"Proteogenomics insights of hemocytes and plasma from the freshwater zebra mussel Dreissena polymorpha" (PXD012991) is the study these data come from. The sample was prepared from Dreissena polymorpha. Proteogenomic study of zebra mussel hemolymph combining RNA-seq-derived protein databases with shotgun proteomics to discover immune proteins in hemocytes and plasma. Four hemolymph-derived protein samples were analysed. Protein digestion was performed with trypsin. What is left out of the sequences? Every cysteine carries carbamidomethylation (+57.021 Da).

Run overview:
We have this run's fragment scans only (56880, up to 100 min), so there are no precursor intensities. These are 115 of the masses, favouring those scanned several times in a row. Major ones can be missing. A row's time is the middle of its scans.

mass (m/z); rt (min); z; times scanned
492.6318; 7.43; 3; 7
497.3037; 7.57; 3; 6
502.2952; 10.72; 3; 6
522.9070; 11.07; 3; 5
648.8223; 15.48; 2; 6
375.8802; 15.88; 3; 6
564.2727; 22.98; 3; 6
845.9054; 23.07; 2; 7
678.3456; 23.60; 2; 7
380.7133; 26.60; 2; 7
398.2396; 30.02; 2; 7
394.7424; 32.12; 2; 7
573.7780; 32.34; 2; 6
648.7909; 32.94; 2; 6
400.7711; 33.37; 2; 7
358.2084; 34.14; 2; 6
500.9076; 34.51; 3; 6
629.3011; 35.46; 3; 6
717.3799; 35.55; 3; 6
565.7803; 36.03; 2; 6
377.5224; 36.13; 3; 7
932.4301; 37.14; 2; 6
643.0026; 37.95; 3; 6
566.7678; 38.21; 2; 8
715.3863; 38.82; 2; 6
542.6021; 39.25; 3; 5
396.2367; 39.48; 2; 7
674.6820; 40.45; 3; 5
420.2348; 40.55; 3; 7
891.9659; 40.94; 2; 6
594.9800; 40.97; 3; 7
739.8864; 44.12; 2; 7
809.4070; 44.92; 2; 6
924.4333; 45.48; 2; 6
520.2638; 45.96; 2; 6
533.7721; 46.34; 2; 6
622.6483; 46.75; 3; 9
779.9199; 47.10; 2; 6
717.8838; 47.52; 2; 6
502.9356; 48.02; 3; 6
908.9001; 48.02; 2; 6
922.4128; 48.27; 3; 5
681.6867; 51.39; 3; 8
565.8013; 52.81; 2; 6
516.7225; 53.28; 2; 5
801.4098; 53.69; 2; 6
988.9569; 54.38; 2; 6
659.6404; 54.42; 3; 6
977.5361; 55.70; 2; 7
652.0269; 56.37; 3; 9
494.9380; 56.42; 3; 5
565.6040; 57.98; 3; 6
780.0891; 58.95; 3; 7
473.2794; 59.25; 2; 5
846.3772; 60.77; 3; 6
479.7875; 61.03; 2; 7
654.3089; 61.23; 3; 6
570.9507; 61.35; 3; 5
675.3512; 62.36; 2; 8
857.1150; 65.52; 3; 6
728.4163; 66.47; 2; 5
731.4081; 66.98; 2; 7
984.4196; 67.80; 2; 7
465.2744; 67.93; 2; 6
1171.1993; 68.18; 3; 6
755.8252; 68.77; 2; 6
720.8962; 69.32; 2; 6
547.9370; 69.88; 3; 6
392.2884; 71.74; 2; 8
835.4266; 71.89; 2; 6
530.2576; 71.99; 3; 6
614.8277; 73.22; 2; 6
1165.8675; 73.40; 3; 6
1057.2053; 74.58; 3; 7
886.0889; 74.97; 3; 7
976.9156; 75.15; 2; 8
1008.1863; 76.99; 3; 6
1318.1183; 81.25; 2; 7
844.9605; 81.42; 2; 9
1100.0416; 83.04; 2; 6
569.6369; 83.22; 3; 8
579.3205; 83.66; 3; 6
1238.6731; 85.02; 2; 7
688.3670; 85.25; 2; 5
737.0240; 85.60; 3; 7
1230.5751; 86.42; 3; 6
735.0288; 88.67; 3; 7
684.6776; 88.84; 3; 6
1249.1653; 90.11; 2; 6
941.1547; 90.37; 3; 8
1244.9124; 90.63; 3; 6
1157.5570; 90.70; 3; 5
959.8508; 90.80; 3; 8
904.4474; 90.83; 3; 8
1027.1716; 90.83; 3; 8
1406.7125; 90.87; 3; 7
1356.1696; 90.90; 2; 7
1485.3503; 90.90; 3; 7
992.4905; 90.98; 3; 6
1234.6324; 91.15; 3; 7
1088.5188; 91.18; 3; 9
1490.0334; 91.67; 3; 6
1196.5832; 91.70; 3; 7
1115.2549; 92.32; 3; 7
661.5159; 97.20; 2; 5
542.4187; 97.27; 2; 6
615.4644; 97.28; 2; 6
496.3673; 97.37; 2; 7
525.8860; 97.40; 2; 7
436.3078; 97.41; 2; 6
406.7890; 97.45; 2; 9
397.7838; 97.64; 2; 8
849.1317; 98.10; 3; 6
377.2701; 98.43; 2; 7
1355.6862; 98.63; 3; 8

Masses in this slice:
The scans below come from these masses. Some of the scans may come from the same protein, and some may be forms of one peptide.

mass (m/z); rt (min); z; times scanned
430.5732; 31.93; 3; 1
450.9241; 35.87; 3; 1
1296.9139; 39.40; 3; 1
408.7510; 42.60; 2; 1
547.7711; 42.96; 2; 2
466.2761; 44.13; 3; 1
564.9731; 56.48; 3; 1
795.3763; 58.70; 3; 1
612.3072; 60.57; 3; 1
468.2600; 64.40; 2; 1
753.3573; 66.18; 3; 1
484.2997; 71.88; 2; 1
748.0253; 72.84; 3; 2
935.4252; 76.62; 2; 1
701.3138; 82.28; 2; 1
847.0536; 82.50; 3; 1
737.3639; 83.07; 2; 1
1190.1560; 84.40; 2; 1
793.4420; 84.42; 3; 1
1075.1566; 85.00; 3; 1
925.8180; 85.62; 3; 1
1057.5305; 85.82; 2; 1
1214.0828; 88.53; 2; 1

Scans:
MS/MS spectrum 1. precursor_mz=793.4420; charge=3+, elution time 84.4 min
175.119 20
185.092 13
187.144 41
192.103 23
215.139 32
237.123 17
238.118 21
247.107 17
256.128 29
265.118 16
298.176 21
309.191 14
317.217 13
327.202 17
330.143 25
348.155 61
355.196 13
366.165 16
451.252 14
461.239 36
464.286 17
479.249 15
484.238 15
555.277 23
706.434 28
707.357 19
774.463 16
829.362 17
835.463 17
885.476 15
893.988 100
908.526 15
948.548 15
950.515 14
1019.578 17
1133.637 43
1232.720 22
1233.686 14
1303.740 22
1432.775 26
Best match: YTTLIPGTVEAVNALKNEFGLK, 0.90
From: Phosphonoacetaldehyde hydrolase (DPMN_185244, A0A9D4I862)
Annotated peaks: 187.14 int(TL-CO), 215.14 int(TL), 237.12 a2, 238.12 int(PGT-H2O), 247.11 b2-H2O, 256.13 int(PGT), 265.12 b2, 317.22 y3, 348.16 b3-H2O, 355.20 int(PGTV), 366.17 b3, 451.25 a4, 461.24 b4-H2O, 464.29 y4, 479.25 b4, 484.24 int(PGTVE), 555.28 int(PGTVEA), 835.46 y7, 885.48 y17-NH3 2+, 893.99 y17 2+, 948.55 y8, 1019.58 y9, 1133.64 y10, 1303.74 y12, 1432.78 y13

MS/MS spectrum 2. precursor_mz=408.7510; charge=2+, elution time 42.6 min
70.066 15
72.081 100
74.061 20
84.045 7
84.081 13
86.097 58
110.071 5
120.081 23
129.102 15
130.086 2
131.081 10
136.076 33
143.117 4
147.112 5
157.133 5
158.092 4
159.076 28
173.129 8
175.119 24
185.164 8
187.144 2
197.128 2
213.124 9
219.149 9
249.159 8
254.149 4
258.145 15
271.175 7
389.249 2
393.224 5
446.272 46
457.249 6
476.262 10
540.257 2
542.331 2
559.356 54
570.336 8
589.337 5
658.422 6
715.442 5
Best match: TGVLGTLR, 0.99
From: SAM domain-containing protein (DPMN_159617, A0A9D4IQV0)
Annotated peaks: 72.08 V immonium, 74.06 a1, 86.10 L/I immonium, 131.08 a2, 158.09 y1-NH3, 159.08 b2, 175.12 y1, 258.15 b3, 271.18 y2-NH3, 389.25 y3, 446.27 y4, 542.33 y5-NH3, 559.36 y5, 658.42 y6, 715.44 y7

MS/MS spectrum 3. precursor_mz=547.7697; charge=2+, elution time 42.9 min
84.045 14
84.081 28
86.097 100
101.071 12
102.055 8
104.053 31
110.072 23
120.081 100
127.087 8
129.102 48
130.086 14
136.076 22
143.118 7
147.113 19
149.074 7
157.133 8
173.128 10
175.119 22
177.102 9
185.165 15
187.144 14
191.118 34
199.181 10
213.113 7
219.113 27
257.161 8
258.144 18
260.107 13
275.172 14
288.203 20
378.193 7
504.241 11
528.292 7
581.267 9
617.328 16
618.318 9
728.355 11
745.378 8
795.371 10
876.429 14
Best match: FAMQLNDQK, 0.99
From: RPN1 N-terminal domain-containing protein (DPMN_010339, A0A9D4S0V8)
Annotated peaks: 84.05 Q-NH3 immonium, 84.08 K-NH3 immonium, 86.10 L/I immonium, 101.07 Q immonium, 104.05 M immonium, 120.08 F immonium, 129.10 y1-H2O, 130.09 y1-NH3, 147.11 y1, 191.12 a2, 219.11 b2, 257.16 y2-H2O, 258.14 y2-NH3, 260.11 int(MQ), 275.17 y2, 504.24 y4, 617.33 y5, 728.36 y6-NH3, 745.38 y6, 876.43 y7

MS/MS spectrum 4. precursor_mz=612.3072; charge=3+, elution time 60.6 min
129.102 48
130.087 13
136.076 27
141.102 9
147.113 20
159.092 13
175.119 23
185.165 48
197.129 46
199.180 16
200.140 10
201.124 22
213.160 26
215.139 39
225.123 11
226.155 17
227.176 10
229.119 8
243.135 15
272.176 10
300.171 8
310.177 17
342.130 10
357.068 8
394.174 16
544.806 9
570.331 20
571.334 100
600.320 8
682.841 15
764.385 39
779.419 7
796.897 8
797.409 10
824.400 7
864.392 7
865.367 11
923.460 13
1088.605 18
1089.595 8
Best match: ELDIM[+15.9949]EPKVPEDIYK, 0.90
From: RPN1 N-terminal domain-containing protein (DPMN_010339, A0A9D4S0V8)
Annotated peaks: 129.10 y1-H2O, 130.09 y1-NH3, 136.08 Y immonium, 147.11 y1, 215.14 a2, 225.12 b2-H2O, 243.14 b2, 310.18 y2, 342.13 int(PED), 544.81 y9 2+, 600.32 y10-H2O 2+, 682.84 y11 2+, 764.39 y6, 796.90 y13 2+, 1088.61 y9

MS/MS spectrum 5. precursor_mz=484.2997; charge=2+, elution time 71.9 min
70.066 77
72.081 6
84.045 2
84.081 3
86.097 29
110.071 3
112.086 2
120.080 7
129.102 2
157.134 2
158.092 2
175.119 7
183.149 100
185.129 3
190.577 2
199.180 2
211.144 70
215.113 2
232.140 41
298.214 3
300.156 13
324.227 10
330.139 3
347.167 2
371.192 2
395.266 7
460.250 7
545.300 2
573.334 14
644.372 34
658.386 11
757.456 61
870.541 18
Best match: PLIALLDGR, 0.99
From: C-terminal-binding protein (DPMN_165708, A0A9D4IWW2)
Annotated peaks: 70.07 P immonium, 86.10 L/I immonium, 112.09 R-NH3 immonium, 157.13 int(IA-CO), 158.09 y1-NH3, 175.12 y1, 183.15 a2, 185.13 int(IA), 211.14 b2, 215.11 y2-NH3, 232.14 y2, 298.21 int(LIA), 324.23 b3, 330.14 y3-NH3, 347.17 y3, 395.27 b4, 460.25 y4, 573.33 y5, 644.37 y6, 757.46 y7, 870.54 y8

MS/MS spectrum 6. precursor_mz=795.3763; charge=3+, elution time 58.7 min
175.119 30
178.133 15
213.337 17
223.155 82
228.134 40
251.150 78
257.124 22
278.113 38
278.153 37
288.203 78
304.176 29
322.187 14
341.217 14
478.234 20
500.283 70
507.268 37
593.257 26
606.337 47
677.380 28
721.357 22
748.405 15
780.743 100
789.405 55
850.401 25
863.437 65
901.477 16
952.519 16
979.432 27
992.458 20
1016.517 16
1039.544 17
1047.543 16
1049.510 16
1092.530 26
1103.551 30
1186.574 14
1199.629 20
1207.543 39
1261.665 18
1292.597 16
Best match: HLAGQVAADWQDLEEKDAEMK, 0.99
From: RPN1 N-terminal domain-containing protein (DPMN_010339, A0A9D4S0V8)
Annotated peaks: 223.16 a2, 251.15 b2, 257.12 int(AGQ), 278.15 y2, 304.18 b3-H2O, 322.19 b3, 478.23 y4, 507.27 b5, 593.26 y5, 606.34 b6, 677.38 b7, 721.36 y6, 748.41 b8, 850.40 y7, 863.44 b9, 979.43 y8, 1049.51 b10, 1092.53 y9, 1207.54 y10, 1292.60 b12
Apparently also in the isolation window: LNLM[+15.9949]SQQM[+15.9949]IPDLR, charge 2, m/z 795.90; its peaks: 175.12 y1, 228.13 b2, 288.20 y2, 341.22 b3, 500.28 y4, 1016.52 y8, 1103.55 y9

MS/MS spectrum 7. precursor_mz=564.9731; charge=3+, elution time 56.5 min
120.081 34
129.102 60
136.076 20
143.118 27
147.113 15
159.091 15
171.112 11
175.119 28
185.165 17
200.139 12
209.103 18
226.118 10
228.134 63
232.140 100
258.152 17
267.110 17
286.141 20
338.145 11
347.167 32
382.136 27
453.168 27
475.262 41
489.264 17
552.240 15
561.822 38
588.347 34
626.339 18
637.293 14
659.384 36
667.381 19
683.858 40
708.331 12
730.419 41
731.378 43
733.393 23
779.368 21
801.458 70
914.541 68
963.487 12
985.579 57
Best match: GGLVDEHALAAALKDGR, 0.99
From: C-terminal-binding protein (DPMN_165708, A0A9D4IWW2)
Annotated peaks: 143.12 int(GL-CO), 171.11 int(GL), 175.12 y1, 200.14 a3, 209.10 int(HA), 228.13 b3, 232.14 y2, 267.11 int(EH), 338.15 int(EHA), 347.17 y3, 382.14 int(DEH), 475.26 y4, 489.26 y14 3+, 561.82 y11 2+, 588.35 y5, 626.34 y12 2+, 659.38 y6, 683.86 y13 2+, 708.33 b7, 730.42 y7, 733.39 y14 2+, 779.37 b8, 801.46 y8, 914.54 y9, 963.49 b10, 985.58 y10

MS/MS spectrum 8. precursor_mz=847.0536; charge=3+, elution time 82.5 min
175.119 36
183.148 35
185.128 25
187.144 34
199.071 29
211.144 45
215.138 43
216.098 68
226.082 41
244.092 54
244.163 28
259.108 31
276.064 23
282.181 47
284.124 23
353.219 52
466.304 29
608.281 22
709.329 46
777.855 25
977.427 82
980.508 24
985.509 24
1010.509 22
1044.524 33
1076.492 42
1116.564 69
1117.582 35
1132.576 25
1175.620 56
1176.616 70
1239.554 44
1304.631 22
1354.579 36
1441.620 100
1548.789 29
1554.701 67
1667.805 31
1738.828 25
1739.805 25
Best match: NECDPALALLSDYVMHTSNTMR via the M+1 peak, 0.99
From: RPN1 N-terminal domain-containing protein (DPMN_010339, A0A9D4S0V8)
Annotated peaks: 175.12 y1, 185.13 int(AL), 216.10 a2, 226.08 b2-H2O, 244.09 b2, 276.06 int(CD), 282.18 int(PAL), 284.12 int(DPA), 353.22 int(PALA), 466.30 int(PALAL), 608.28 y5, 709.33 y6, 777.86 y13 2+, 977.43 y8, 1010.51 y18 2+, 1076.49 y9, 1239.55 y10, 1354.58 y11, 1441.62 y12, 1554.70 y13, 1738.83 y15

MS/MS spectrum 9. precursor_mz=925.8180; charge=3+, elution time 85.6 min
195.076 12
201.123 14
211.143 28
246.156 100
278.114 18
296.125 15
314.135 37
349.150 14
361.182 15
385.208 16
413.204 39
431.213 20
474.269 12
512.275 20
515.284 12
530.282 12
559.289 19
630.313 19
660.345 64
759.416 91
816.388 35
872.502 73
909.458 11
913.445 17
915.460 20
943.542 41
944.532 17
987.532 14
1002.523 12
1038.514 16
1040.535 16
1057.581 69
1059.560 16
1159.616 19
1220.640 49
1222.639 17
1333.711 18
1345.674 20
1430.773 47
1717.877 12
Best match: ETTVVWDKVTGEPLYNAIVWLDAR, 0.99
From: Probable glycerol kinase (DPMN_031723, A0A9D4RIA3)
Annotated peaks: 201.12 int(TV), 211.14 int(PL), 246.16 y2, 278.11 int(YN), 314.14 b3-H2O, 349.15 int(YNA), 361.18 y3, 413.20 b4-H2O, 431.21 b4, 474.27 y4, 512.28 b5-H2O, 530.28 b5, 559.29 int(PLYNA), 660.35 y5, 759.42 y6, 872.50 y7, 943.54 y8, 1040.54 b9-H2O, 1057.58 y9, 1159.62 b10, 1220.64 y10, 1222.64 y21 2+, 1333.71 y11, 1345.67 b12, 1430.77 y12, 1717.88 y15

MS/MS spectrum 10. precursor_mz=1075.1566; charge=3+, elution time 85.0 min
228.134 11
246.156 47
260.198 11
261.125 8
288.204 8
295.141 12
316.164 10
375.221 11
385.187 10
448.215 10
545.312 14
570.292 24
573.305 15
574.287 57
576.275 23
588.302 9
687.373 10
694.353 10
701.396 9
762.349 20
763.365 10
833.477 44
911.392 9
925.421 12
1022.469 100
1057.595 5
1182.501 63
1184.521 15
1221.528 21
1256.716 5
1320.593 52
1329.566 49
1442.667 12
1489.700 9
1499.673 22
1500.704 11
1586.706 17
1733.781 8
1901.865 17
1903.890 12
Best match: KVDSTYGCYFVPAFSGLFCPYWQSDAR via the M+2 peak, 0.99
From: Probable glycerol kinase (DPMN_031723, A0A9D4RIA3)
Annotated peaks: 246.16 y2, 261.13 int(PY), 316.16 int(PAF), 448.22 y4, 573.31 int(PAFSGL), 576.28 y5, 762.35 y6, 911.39 b8, 925.42 y7, 1022.47 y8, 1182.50 y9, 1221.53 b10, 1320.59 b11, 1329.57 y10, 1499.67 y12, 1586.71 y13, 1733.78 y14, 1901.87 y16

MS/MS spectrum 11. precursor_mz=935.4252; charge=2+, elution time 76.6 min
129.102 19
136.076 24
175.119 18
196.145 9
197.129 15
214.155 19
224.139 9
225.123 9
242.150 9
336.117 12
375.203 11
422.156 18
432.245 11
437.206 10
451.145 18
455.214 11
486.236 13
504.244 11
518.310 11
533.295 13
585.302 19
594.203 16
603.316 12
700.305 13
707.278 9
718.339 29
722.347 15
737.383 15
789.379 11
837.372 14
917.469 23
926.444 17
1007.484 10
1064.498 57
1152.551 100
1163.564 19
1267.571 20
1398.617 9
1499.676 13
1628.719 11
Best match: QLETMDPETFCPFVR, 0.90
From: BTB domain-containing protein (DPMN_001669, A0A9D4MK78)
Annotated peaks: 175.12 y1, 214.16 a2, 224.14 b2-H2O, 225.12 b2-NH3, 242.15 b2, 455.21 b4-NH3, 518.31 y4, 700.31 b6-H2O, 926.44 y7, 1152.55 y9, 1267.57 y10, 1398.62 y11, 1499.68 y12, 1628.72 y13

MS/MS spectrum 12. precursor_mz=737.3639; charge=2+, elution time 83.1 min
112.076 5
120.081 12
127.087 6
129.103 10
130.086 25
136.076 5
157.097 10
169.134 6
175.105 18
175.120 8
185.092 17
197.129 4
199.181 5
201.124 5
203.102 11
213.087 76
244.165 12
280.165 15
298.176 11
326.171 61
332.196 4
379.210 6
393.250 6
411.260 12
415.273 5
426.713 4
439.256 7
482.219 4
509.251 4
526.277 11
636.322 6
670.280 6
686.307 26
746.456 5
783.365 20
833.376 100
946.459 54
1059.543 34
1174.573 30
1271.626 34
Best match: TTPDLIFCFGFR, 0.99
From: 40S ribosomal protein S24 (DPMN_024520, A0A9D4RCD6)
Annotated peaks: 120.08 F immonium, 175.11 a2, 175.12 y1, 185.09 b2-H2O, 203.10 b2, 213.09 int(PD), 326.17 int(PDL), 379.21 y3, 439.26 int(PDLI), 509.25 y4-NH3, 526.28 y4, 686.31 y5, 833.38 y6, 946.46 y7, 1059.54 y8, 1174.57 y9, 1271.63 y10

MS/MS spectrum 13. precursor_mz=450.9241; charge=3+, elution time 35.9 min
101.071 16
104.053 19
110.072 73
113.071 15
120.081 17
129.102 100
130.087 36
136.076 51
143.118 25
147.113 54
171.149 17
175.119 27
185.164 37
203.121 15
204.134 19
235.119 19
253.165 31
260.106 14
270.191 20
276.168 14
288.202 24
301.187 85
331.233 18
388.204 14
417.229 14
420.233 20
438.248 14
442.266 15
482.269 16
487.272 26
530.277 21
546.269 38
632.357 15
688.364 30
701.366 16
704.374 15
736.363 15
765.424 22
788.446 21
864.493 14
Best match: KQMVVDVLHPGK, 0.99
From: 40S ribosomal protein S24 (DPMN_024520, A0A9D4RCD6)
Annotated peaks: 101.07 Q immonium, 104.05 M immonium, 110.07 H immonium, 120.08 b2-H2O 2+, 129.10 y1-H2O, 130.09 y1-NH3, 147.11 y1, 204.13 y2, 276.17 y5 2+, 301.19 y3, 388.20 b3, 420.23 y4-H2O, 438.25 y4, 487.27 b4, 701.37 b6, 765.42 y7, 864.49 y8

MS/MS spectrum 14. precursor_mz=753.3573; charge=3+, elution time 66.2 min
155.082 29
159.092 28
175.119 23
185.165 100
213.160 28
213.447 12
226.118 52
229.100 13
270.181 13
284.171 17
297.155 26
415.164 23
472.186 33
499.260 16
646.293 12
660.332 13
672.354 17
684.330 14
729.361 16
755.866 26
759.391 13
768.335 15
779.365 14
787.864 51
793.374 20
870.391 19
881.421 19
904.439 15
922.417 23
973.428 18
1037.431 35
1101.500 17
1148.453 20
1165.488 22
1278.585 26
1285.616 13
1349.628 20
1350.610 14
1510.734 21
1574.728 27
Best match: LVGPMADPQALQDEFM[+15.9949]SQHK, 0.99
From: UspA domain-containing protein (DPMN_121496, A0A9D4GTN8)
Annotated peaks: 155.08 int(GP), 185.17 a2, 213.16 b2, 226.12 int(PQ), 229.10 int(PM), 270.18 b3, 284.17 y2, 297.16 int(PQA), 415.16 int(PMAD), 499.26 y4, 646.29 y5, 684.33 b7, 755.87 y13-CH4SO 2+, 779.37 y13-NH3 2+, 787.86 y13 2+, 793.37 y6, 922.42 y7, 1037.43 y8, 1101.50 y9-CH4SO, 1148.45 y9-NH3, 1165.49 y9, 1278.59 y10, 1285.62 y11-CH4SO, 1349.63 y11, 1510.73 y13-CH4SO, 1574.73 y13

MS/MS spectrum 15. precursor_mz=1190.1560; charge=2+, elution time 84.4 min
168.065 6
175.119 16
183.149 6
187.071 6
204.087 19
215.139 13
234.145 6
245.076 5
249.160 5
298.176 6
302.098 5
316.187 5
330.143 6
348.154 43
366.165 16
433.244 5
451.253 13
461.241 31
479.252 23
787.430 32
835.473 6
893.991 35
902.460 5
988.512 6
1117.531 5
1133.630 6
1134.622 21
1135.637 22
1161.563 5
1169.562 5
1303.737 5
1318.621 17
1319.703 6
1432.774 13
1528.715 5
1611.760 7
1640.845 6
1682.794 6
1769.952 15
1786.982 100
Best match: YTTLIPGTVEAVNALKNEFGLK via the M+1 peak, 0.90
From: Phosphonoacetaldehyde hydrolase (DPMN_185244, A0A9D4I862)
Annotated peaks: 215.14 int(TL), 298.18 int(TTL-H2O), 316.19 int(TTL), 348.15 b3-H2O, 366.17 b3, 451.25 a4, 461.24 b4-H2O, 479.25 b4, 835.47 y7, 893.99 y17 2+, 1133.63 y10, 1303.74 y12, 1432.77 y13, 1769.95 y17-NH3, 1786.98 y17

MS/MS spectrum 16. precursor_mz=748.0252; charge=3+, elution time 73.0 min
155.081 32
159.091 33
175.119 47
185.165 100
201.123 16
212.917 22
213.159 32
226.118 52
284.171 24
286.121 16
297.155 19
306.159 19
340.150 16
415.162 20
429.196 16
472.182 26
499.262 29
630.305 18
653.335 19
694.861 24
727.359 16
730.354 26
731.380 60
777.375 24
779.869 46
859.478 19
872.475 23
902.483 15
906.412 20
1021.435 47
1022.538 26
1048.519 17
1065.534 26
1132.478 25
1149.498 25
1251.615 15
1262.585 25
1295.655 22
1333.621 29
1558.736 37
Relative to scan 14, this peptide measures about 16.00 Da lighter. Recurring here: that scan's b2, y2 and y4. Moved by the same mass: scan 14's y5 to 630.31, y6 to 777.38, y7 to 906.41, y8 to 1021.44, y9 to 1149.50.
Best match: LVGPMADPQALQDEFMSQHK, 0.99
From: UspA domain-containing protein (DPMN_121496, A0A9D4GTN8)
Annotated peaks: 155.08 int(GP), 185.17 a2, 213.16 b2, 226.12 int(PQ), 284.17 y2, 286.12 int(GPM), 297.16 int(PQA), 415.16 int(PMAD), 499.26 y4, 630.31 y5, 777.38 y6, 779.87 y13 2+, 906.41 y7, 1021.44 y8, 1132.48 y9-NH3, 1149.50 y9, 1262.59 y10, 1333.62 y11, 1558.74 y13

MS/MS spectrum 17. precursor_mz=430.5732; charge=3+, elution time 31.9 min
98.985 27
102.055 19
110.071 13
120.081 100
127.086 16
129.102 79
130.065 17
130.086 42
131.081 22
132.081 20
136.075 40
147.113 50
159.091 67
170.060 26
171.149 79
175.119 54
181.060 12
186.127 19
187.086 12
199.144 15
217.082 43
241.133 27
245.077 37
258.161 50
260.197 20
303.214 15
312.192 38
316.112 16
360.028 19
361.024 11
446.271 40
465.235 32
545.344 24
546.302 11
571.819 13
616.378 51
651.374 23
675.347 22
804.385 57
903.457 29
Best match: FLRPHYDTLK, 0.99
From: RPN1 N-terminal domain-containing protein (DPMN_010339, A0A9D4S0V8)
Annotated peaks: 110.07 H immonium, 120.08 F immonium, 129.10 y1-H2O, 130.09 y1-NH3, 136.08 Y immonium, 147.11 y1, 260.20 y2, 465.24 b7 2+, 571.82 y9 2+, 651.37 b5

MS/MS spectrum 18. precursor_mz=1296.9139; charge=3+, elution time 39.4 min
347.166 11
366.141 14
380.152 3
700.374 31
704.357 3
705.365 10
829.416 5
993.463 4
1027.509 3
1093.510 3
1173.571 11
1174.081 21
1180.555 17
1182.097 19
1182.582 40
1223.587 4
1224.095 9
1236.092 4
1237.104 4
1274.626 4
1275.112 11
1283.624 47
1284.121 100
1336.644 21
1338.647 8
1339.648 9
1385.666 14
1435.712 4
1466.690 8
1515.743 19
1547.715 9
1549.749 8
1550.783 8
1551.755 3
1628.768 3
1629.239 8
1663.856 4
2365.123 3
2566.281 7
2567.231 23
Best match: unknown

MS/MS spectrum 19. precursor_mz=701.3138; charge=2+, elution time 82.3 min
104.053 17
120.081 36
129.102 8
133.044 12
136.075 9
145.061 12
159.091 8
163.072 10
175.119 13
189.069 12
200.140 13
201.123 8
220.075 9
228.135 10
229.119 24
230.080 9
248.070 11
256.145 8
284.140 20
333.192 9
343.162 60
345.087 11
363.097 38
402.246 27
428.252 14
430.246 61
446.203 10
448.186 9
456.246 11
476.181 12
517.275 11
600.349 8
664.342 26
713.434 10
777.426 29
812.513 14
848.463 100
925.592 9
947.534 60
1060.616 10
Best match: no peptide assigned
Part of the spectrum fits: CSDLIVLGLPWK, charge 2, m/z 700.88; its peaks: 248.07 b2, 333.19 y2, 363.10 b3, 430.25 y3, 476.18 b4, 600.35 y5, 713.43 y6, 925.59 y8

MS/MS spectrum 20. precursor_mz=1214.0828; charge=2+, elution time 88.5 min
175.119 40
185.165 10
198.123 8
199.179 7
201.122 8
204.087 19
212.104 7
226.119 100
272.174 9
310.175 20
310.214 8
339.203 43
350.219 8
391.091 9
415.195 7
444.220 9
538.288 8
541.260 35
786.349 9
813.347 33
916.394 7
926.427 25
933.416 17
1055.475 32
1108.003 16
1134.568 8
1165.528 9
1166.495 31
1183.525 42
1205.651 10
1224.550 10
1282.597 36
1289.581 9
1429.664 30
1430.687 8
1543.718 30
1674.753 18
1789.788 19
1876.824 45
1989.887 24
Best match: VLPQLSDMNFVQELCDDLYK, 0.99
From: Phosphatidylinositol 4-kinase type 2 (DPMN_165679, A0A9D4EX97)
Annotated peaks: 185.17 a2, 198.12 int(PQ-CO), 201.12 int(LS), 226.12 int(PQ), 310.18 y2, 310.21 b3, 339.20 int(LPQ), 391.09 int(CDD), 538.29 y4, 541.26 int(PQLSD), 813.35 y6, 926.43 y7, 1055.48 y8, 1108.00 y18 2+, 1165.53 y9-H2O, 1166.50 y9-NH3, 1183.53 y9, 1282.60 y10, 1429.66 y11, 1543.72 y12, 1674.75 y13, 1789.79 y14, 1876.82 y15, 1989.89 y16

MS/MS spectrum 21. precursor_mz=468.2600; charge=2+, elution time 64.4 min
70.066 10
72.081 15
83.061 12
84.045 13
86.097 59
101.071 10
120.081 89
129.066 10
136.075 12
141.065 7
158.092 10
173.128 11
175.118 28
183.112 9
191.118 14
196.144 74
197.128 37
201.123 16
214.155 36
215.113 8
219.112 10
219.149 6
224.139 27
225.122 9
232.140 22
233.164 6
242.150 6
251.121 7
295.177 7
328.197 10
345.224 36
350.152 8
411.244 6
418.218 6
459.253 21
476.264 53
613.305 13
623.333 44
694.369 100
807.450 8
Best match: QLAFMLGR, 0.99
From: RPN1 N-terminal domain-containing protein (DPMN_010339, A0A9D4S0V8)
Annotated peaks: 84.05 Q-NH3 immonium, 86.10 L/I immonium, 101.07 a1, 120.08 F immonium, 158.09 y1-NH3, 175.12 y1, 191.12 int(AF-CO), 214.16 a2, 215.11 y2-NH3, 219.11 int(AF), 224.14 b2-H2O, 225.12 b2-NH3, 232.14 y2, 242.15 b2, 295.18 b3-H2O, 328.20 y3-NH3, 345.22 y3, 350.15 int(AFM), 459.25 p-H2O 2+, 476.26 y4, 623.33 y5, 694.37 y6, 807.45 y7

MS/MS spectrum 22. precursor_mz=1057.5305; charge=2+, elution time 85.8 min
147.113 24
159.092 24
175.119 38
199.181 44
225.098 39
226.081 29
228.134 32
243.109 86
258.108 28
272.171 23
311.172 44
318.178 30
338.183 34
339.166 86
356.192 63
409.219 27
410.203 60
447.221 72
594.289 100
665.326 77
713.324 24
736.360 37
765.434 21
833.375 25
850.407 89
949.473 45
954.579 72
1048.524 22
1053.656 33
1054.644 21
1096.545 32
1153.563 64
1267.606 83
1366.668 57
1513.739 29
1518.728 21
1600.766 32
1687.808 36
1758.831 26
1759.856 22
Best match: QNLASSFVNGFVNAAFGQDK, 0.90
From: RPN1 N-terminal domain-containing protein (DPMN_010339, A0A9D4S0V8)
Annotated peaks: 147.11 y1, 225.10 b2-H2O, 226.08 b2-NH3, 228.13 int(NL), 243.11 b2, 338.18 b3-H2O, 339.17 b3-NH3, 356.19 b3, 409.22 b4-H2O, 410.20 b4-NH3, 447.22 y4, 594.29 y5, 665.33 y6, 736.36 y7, 833.38 y8-NH3, 850.41 y8, 949.47 y9, 1048.52 p-H2O 2+, 1096.55 y10, 1153.56 y11, 1267.61 y12, 1366.67 y13, 1513.74 y14, 1600.77 y15, 1687.81 y16, 1758.83 y17

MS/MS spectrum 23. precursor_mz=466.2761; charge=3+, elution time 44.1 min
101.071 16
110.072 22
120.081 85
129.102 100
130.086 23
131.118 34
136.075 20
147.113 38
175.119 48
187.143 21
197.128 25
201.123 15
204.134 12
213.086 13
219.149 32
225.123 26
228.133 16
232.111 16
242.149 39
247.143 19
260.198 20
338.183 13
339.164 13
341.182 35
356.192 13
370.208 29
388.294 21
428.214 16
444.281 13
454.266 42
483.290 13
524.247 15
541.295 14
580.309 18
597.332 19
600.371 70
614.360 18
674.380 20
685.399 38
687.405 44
Best match: LQQLNISPDKIK, 0.99
From: Probable glycerol kinase (DPMN_031723, A0A9D4RIA3)
Annotated peaks: 101.07 Q immonium, 129.10 y1-H2O, 130.09 y1-NH3, 147.11 y1, 225.12 b2-NH3, 242.15 b2, 260.20 y2, 341.18 int(PDK), 356.19 int(QLN), 370.21 b3, 388.29 y3, 428.21 int(SPDK), 454.27 int(PDKI), 483.29 b4, 580.31 b5-NH3, 597.33 b5, 600.37 y5, 687.41 y6

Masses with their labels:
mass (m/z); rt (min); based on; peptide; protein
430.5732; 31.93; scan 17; FLRPHYDTLK; RPN1 N-terminal domain-containing protein (A0A9D4S0V8)
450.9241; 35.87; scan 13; KQMVVDVLHPGK; 40S ribosomal protein S24 (A0A9D4RCD6)
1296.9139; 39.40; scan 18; unlabelled; -
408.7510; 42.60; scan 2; TGVLGTLR; SAM domain-containing protein (A0A9D4IQV0)
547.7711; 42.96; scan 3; FAMQLNDQK; RPN1 N-terminal domain-containing protein (A0A9D4S0V8)
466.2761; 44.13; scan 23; LQQLNISPDKIK; Probable glycerol kinase (A0A9D4RIA3)
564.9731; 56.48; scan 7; GGLVDEHALAAALKDGR; C-terminal-binding protein (A0A9D4IWW2)
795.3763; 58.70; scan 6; HLAGQVAADWQDLEEKDAEMK; RPN1 N-terminal domain-containing protein (A0A9D4S0V8)
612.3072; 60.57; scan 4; ELDIM[+15.9949]EPKVPEDIYK; RPN1 N-terminal domain-containing protein (A0A9D4S0V8)
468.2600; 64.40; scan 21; QLAFMLGR; RPN1 N-terminal domain-containing protein (A0A9D4S0V8)
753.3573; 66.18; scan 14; LVGPMADPQALQDEFM[+15.9949]SQHK; UspA domain-containing protein (A0A9D4GTN8)
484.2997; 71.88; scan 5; PLIALLDGR; C-terminal-binding protein (A0A9D4IWW2)
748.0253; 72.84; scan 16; LVGPMADPQALQDEFMSQHK; UspA domain-containing protein (A0A9D4GTN8)
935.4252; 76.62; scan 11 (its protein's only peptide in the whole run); QLETMDPETFCPFVR; BTB domain-containing protein (A0A9D4MK78) (rests on one peptide)
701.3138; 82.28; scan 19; unlabelled; -
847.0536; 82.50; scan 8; NECDPALALLSDYVMHTSNTMR via the M+1 peak; RPN1 N-terminal domain-containing protein (A0A9D4S0V8)
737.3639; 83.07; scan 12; TTPDLIFCFGFR; 40S ribosomal protein S24 (A0A9D4RCD6)
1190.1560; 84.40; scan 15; YTTLIPGTVEAVNALKNEFGLK via the M+1 peak; Phosphonoacetaldehyde hydrolase (A0A9D4I862)
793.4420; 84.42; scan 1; YTTLIPGTVEAVNALKNEFGLK; Phosphonoacetaldehyde hydrolase (A0A9D4I862)
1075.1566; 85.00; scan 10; KVDSTYGCYFVPAFSGLFCPYWQSDAR via the M+2 peak; Probable glycerol kinase (A0A9D4RIA3)
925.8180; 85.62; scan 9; ETTVVWDKVTGEPLYNAIVWLDAR; Probable glycerol kinase (A0A9D4RIA3)
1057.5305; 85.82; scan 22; QNLASSFVNGFVNAAFGQDK; RPN1 N-terminal domain-containing protein (A0A9D4S0V8)
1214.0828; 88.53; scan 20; VLPQLSDMNFVQELCDDLYK; Phosphatidylinositol 4-kinase type 2 (A0A9D4EX97)

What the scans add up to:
- Scans 3, 4, 6, 8, 17, 21 and 22: 7 peptides of RPN1 N-terminal domain-containing protein (DPMN_010339, A0A9D4S0V8). These scans cover residues 80-89, 143-163, 250-258, 275-282, 318-332, 352-371 and 439-460 of its 665 residues.
- Scans 5 and 7: 2 peptides of C-terminal-binding protein (DPMN_165708, A0A9D4IWW2). These scans cover residues 37-45 and 276-292 of its 443 residues.
- Scans 9, 10 and 23: 3 peptides of Probable glycerol kinase (DPMN_031723, A0A9D4RIA3). These scans cover residues 70-81, 90-113 and 347-373 of its 453 residues.
- Scans 12 and 13: 2 peptides of 40S ribosomal protein S24 (DPMN_024520, A0A9D4RCD6). These scans cover residues 22-33 and 51-62 of its 135 residues.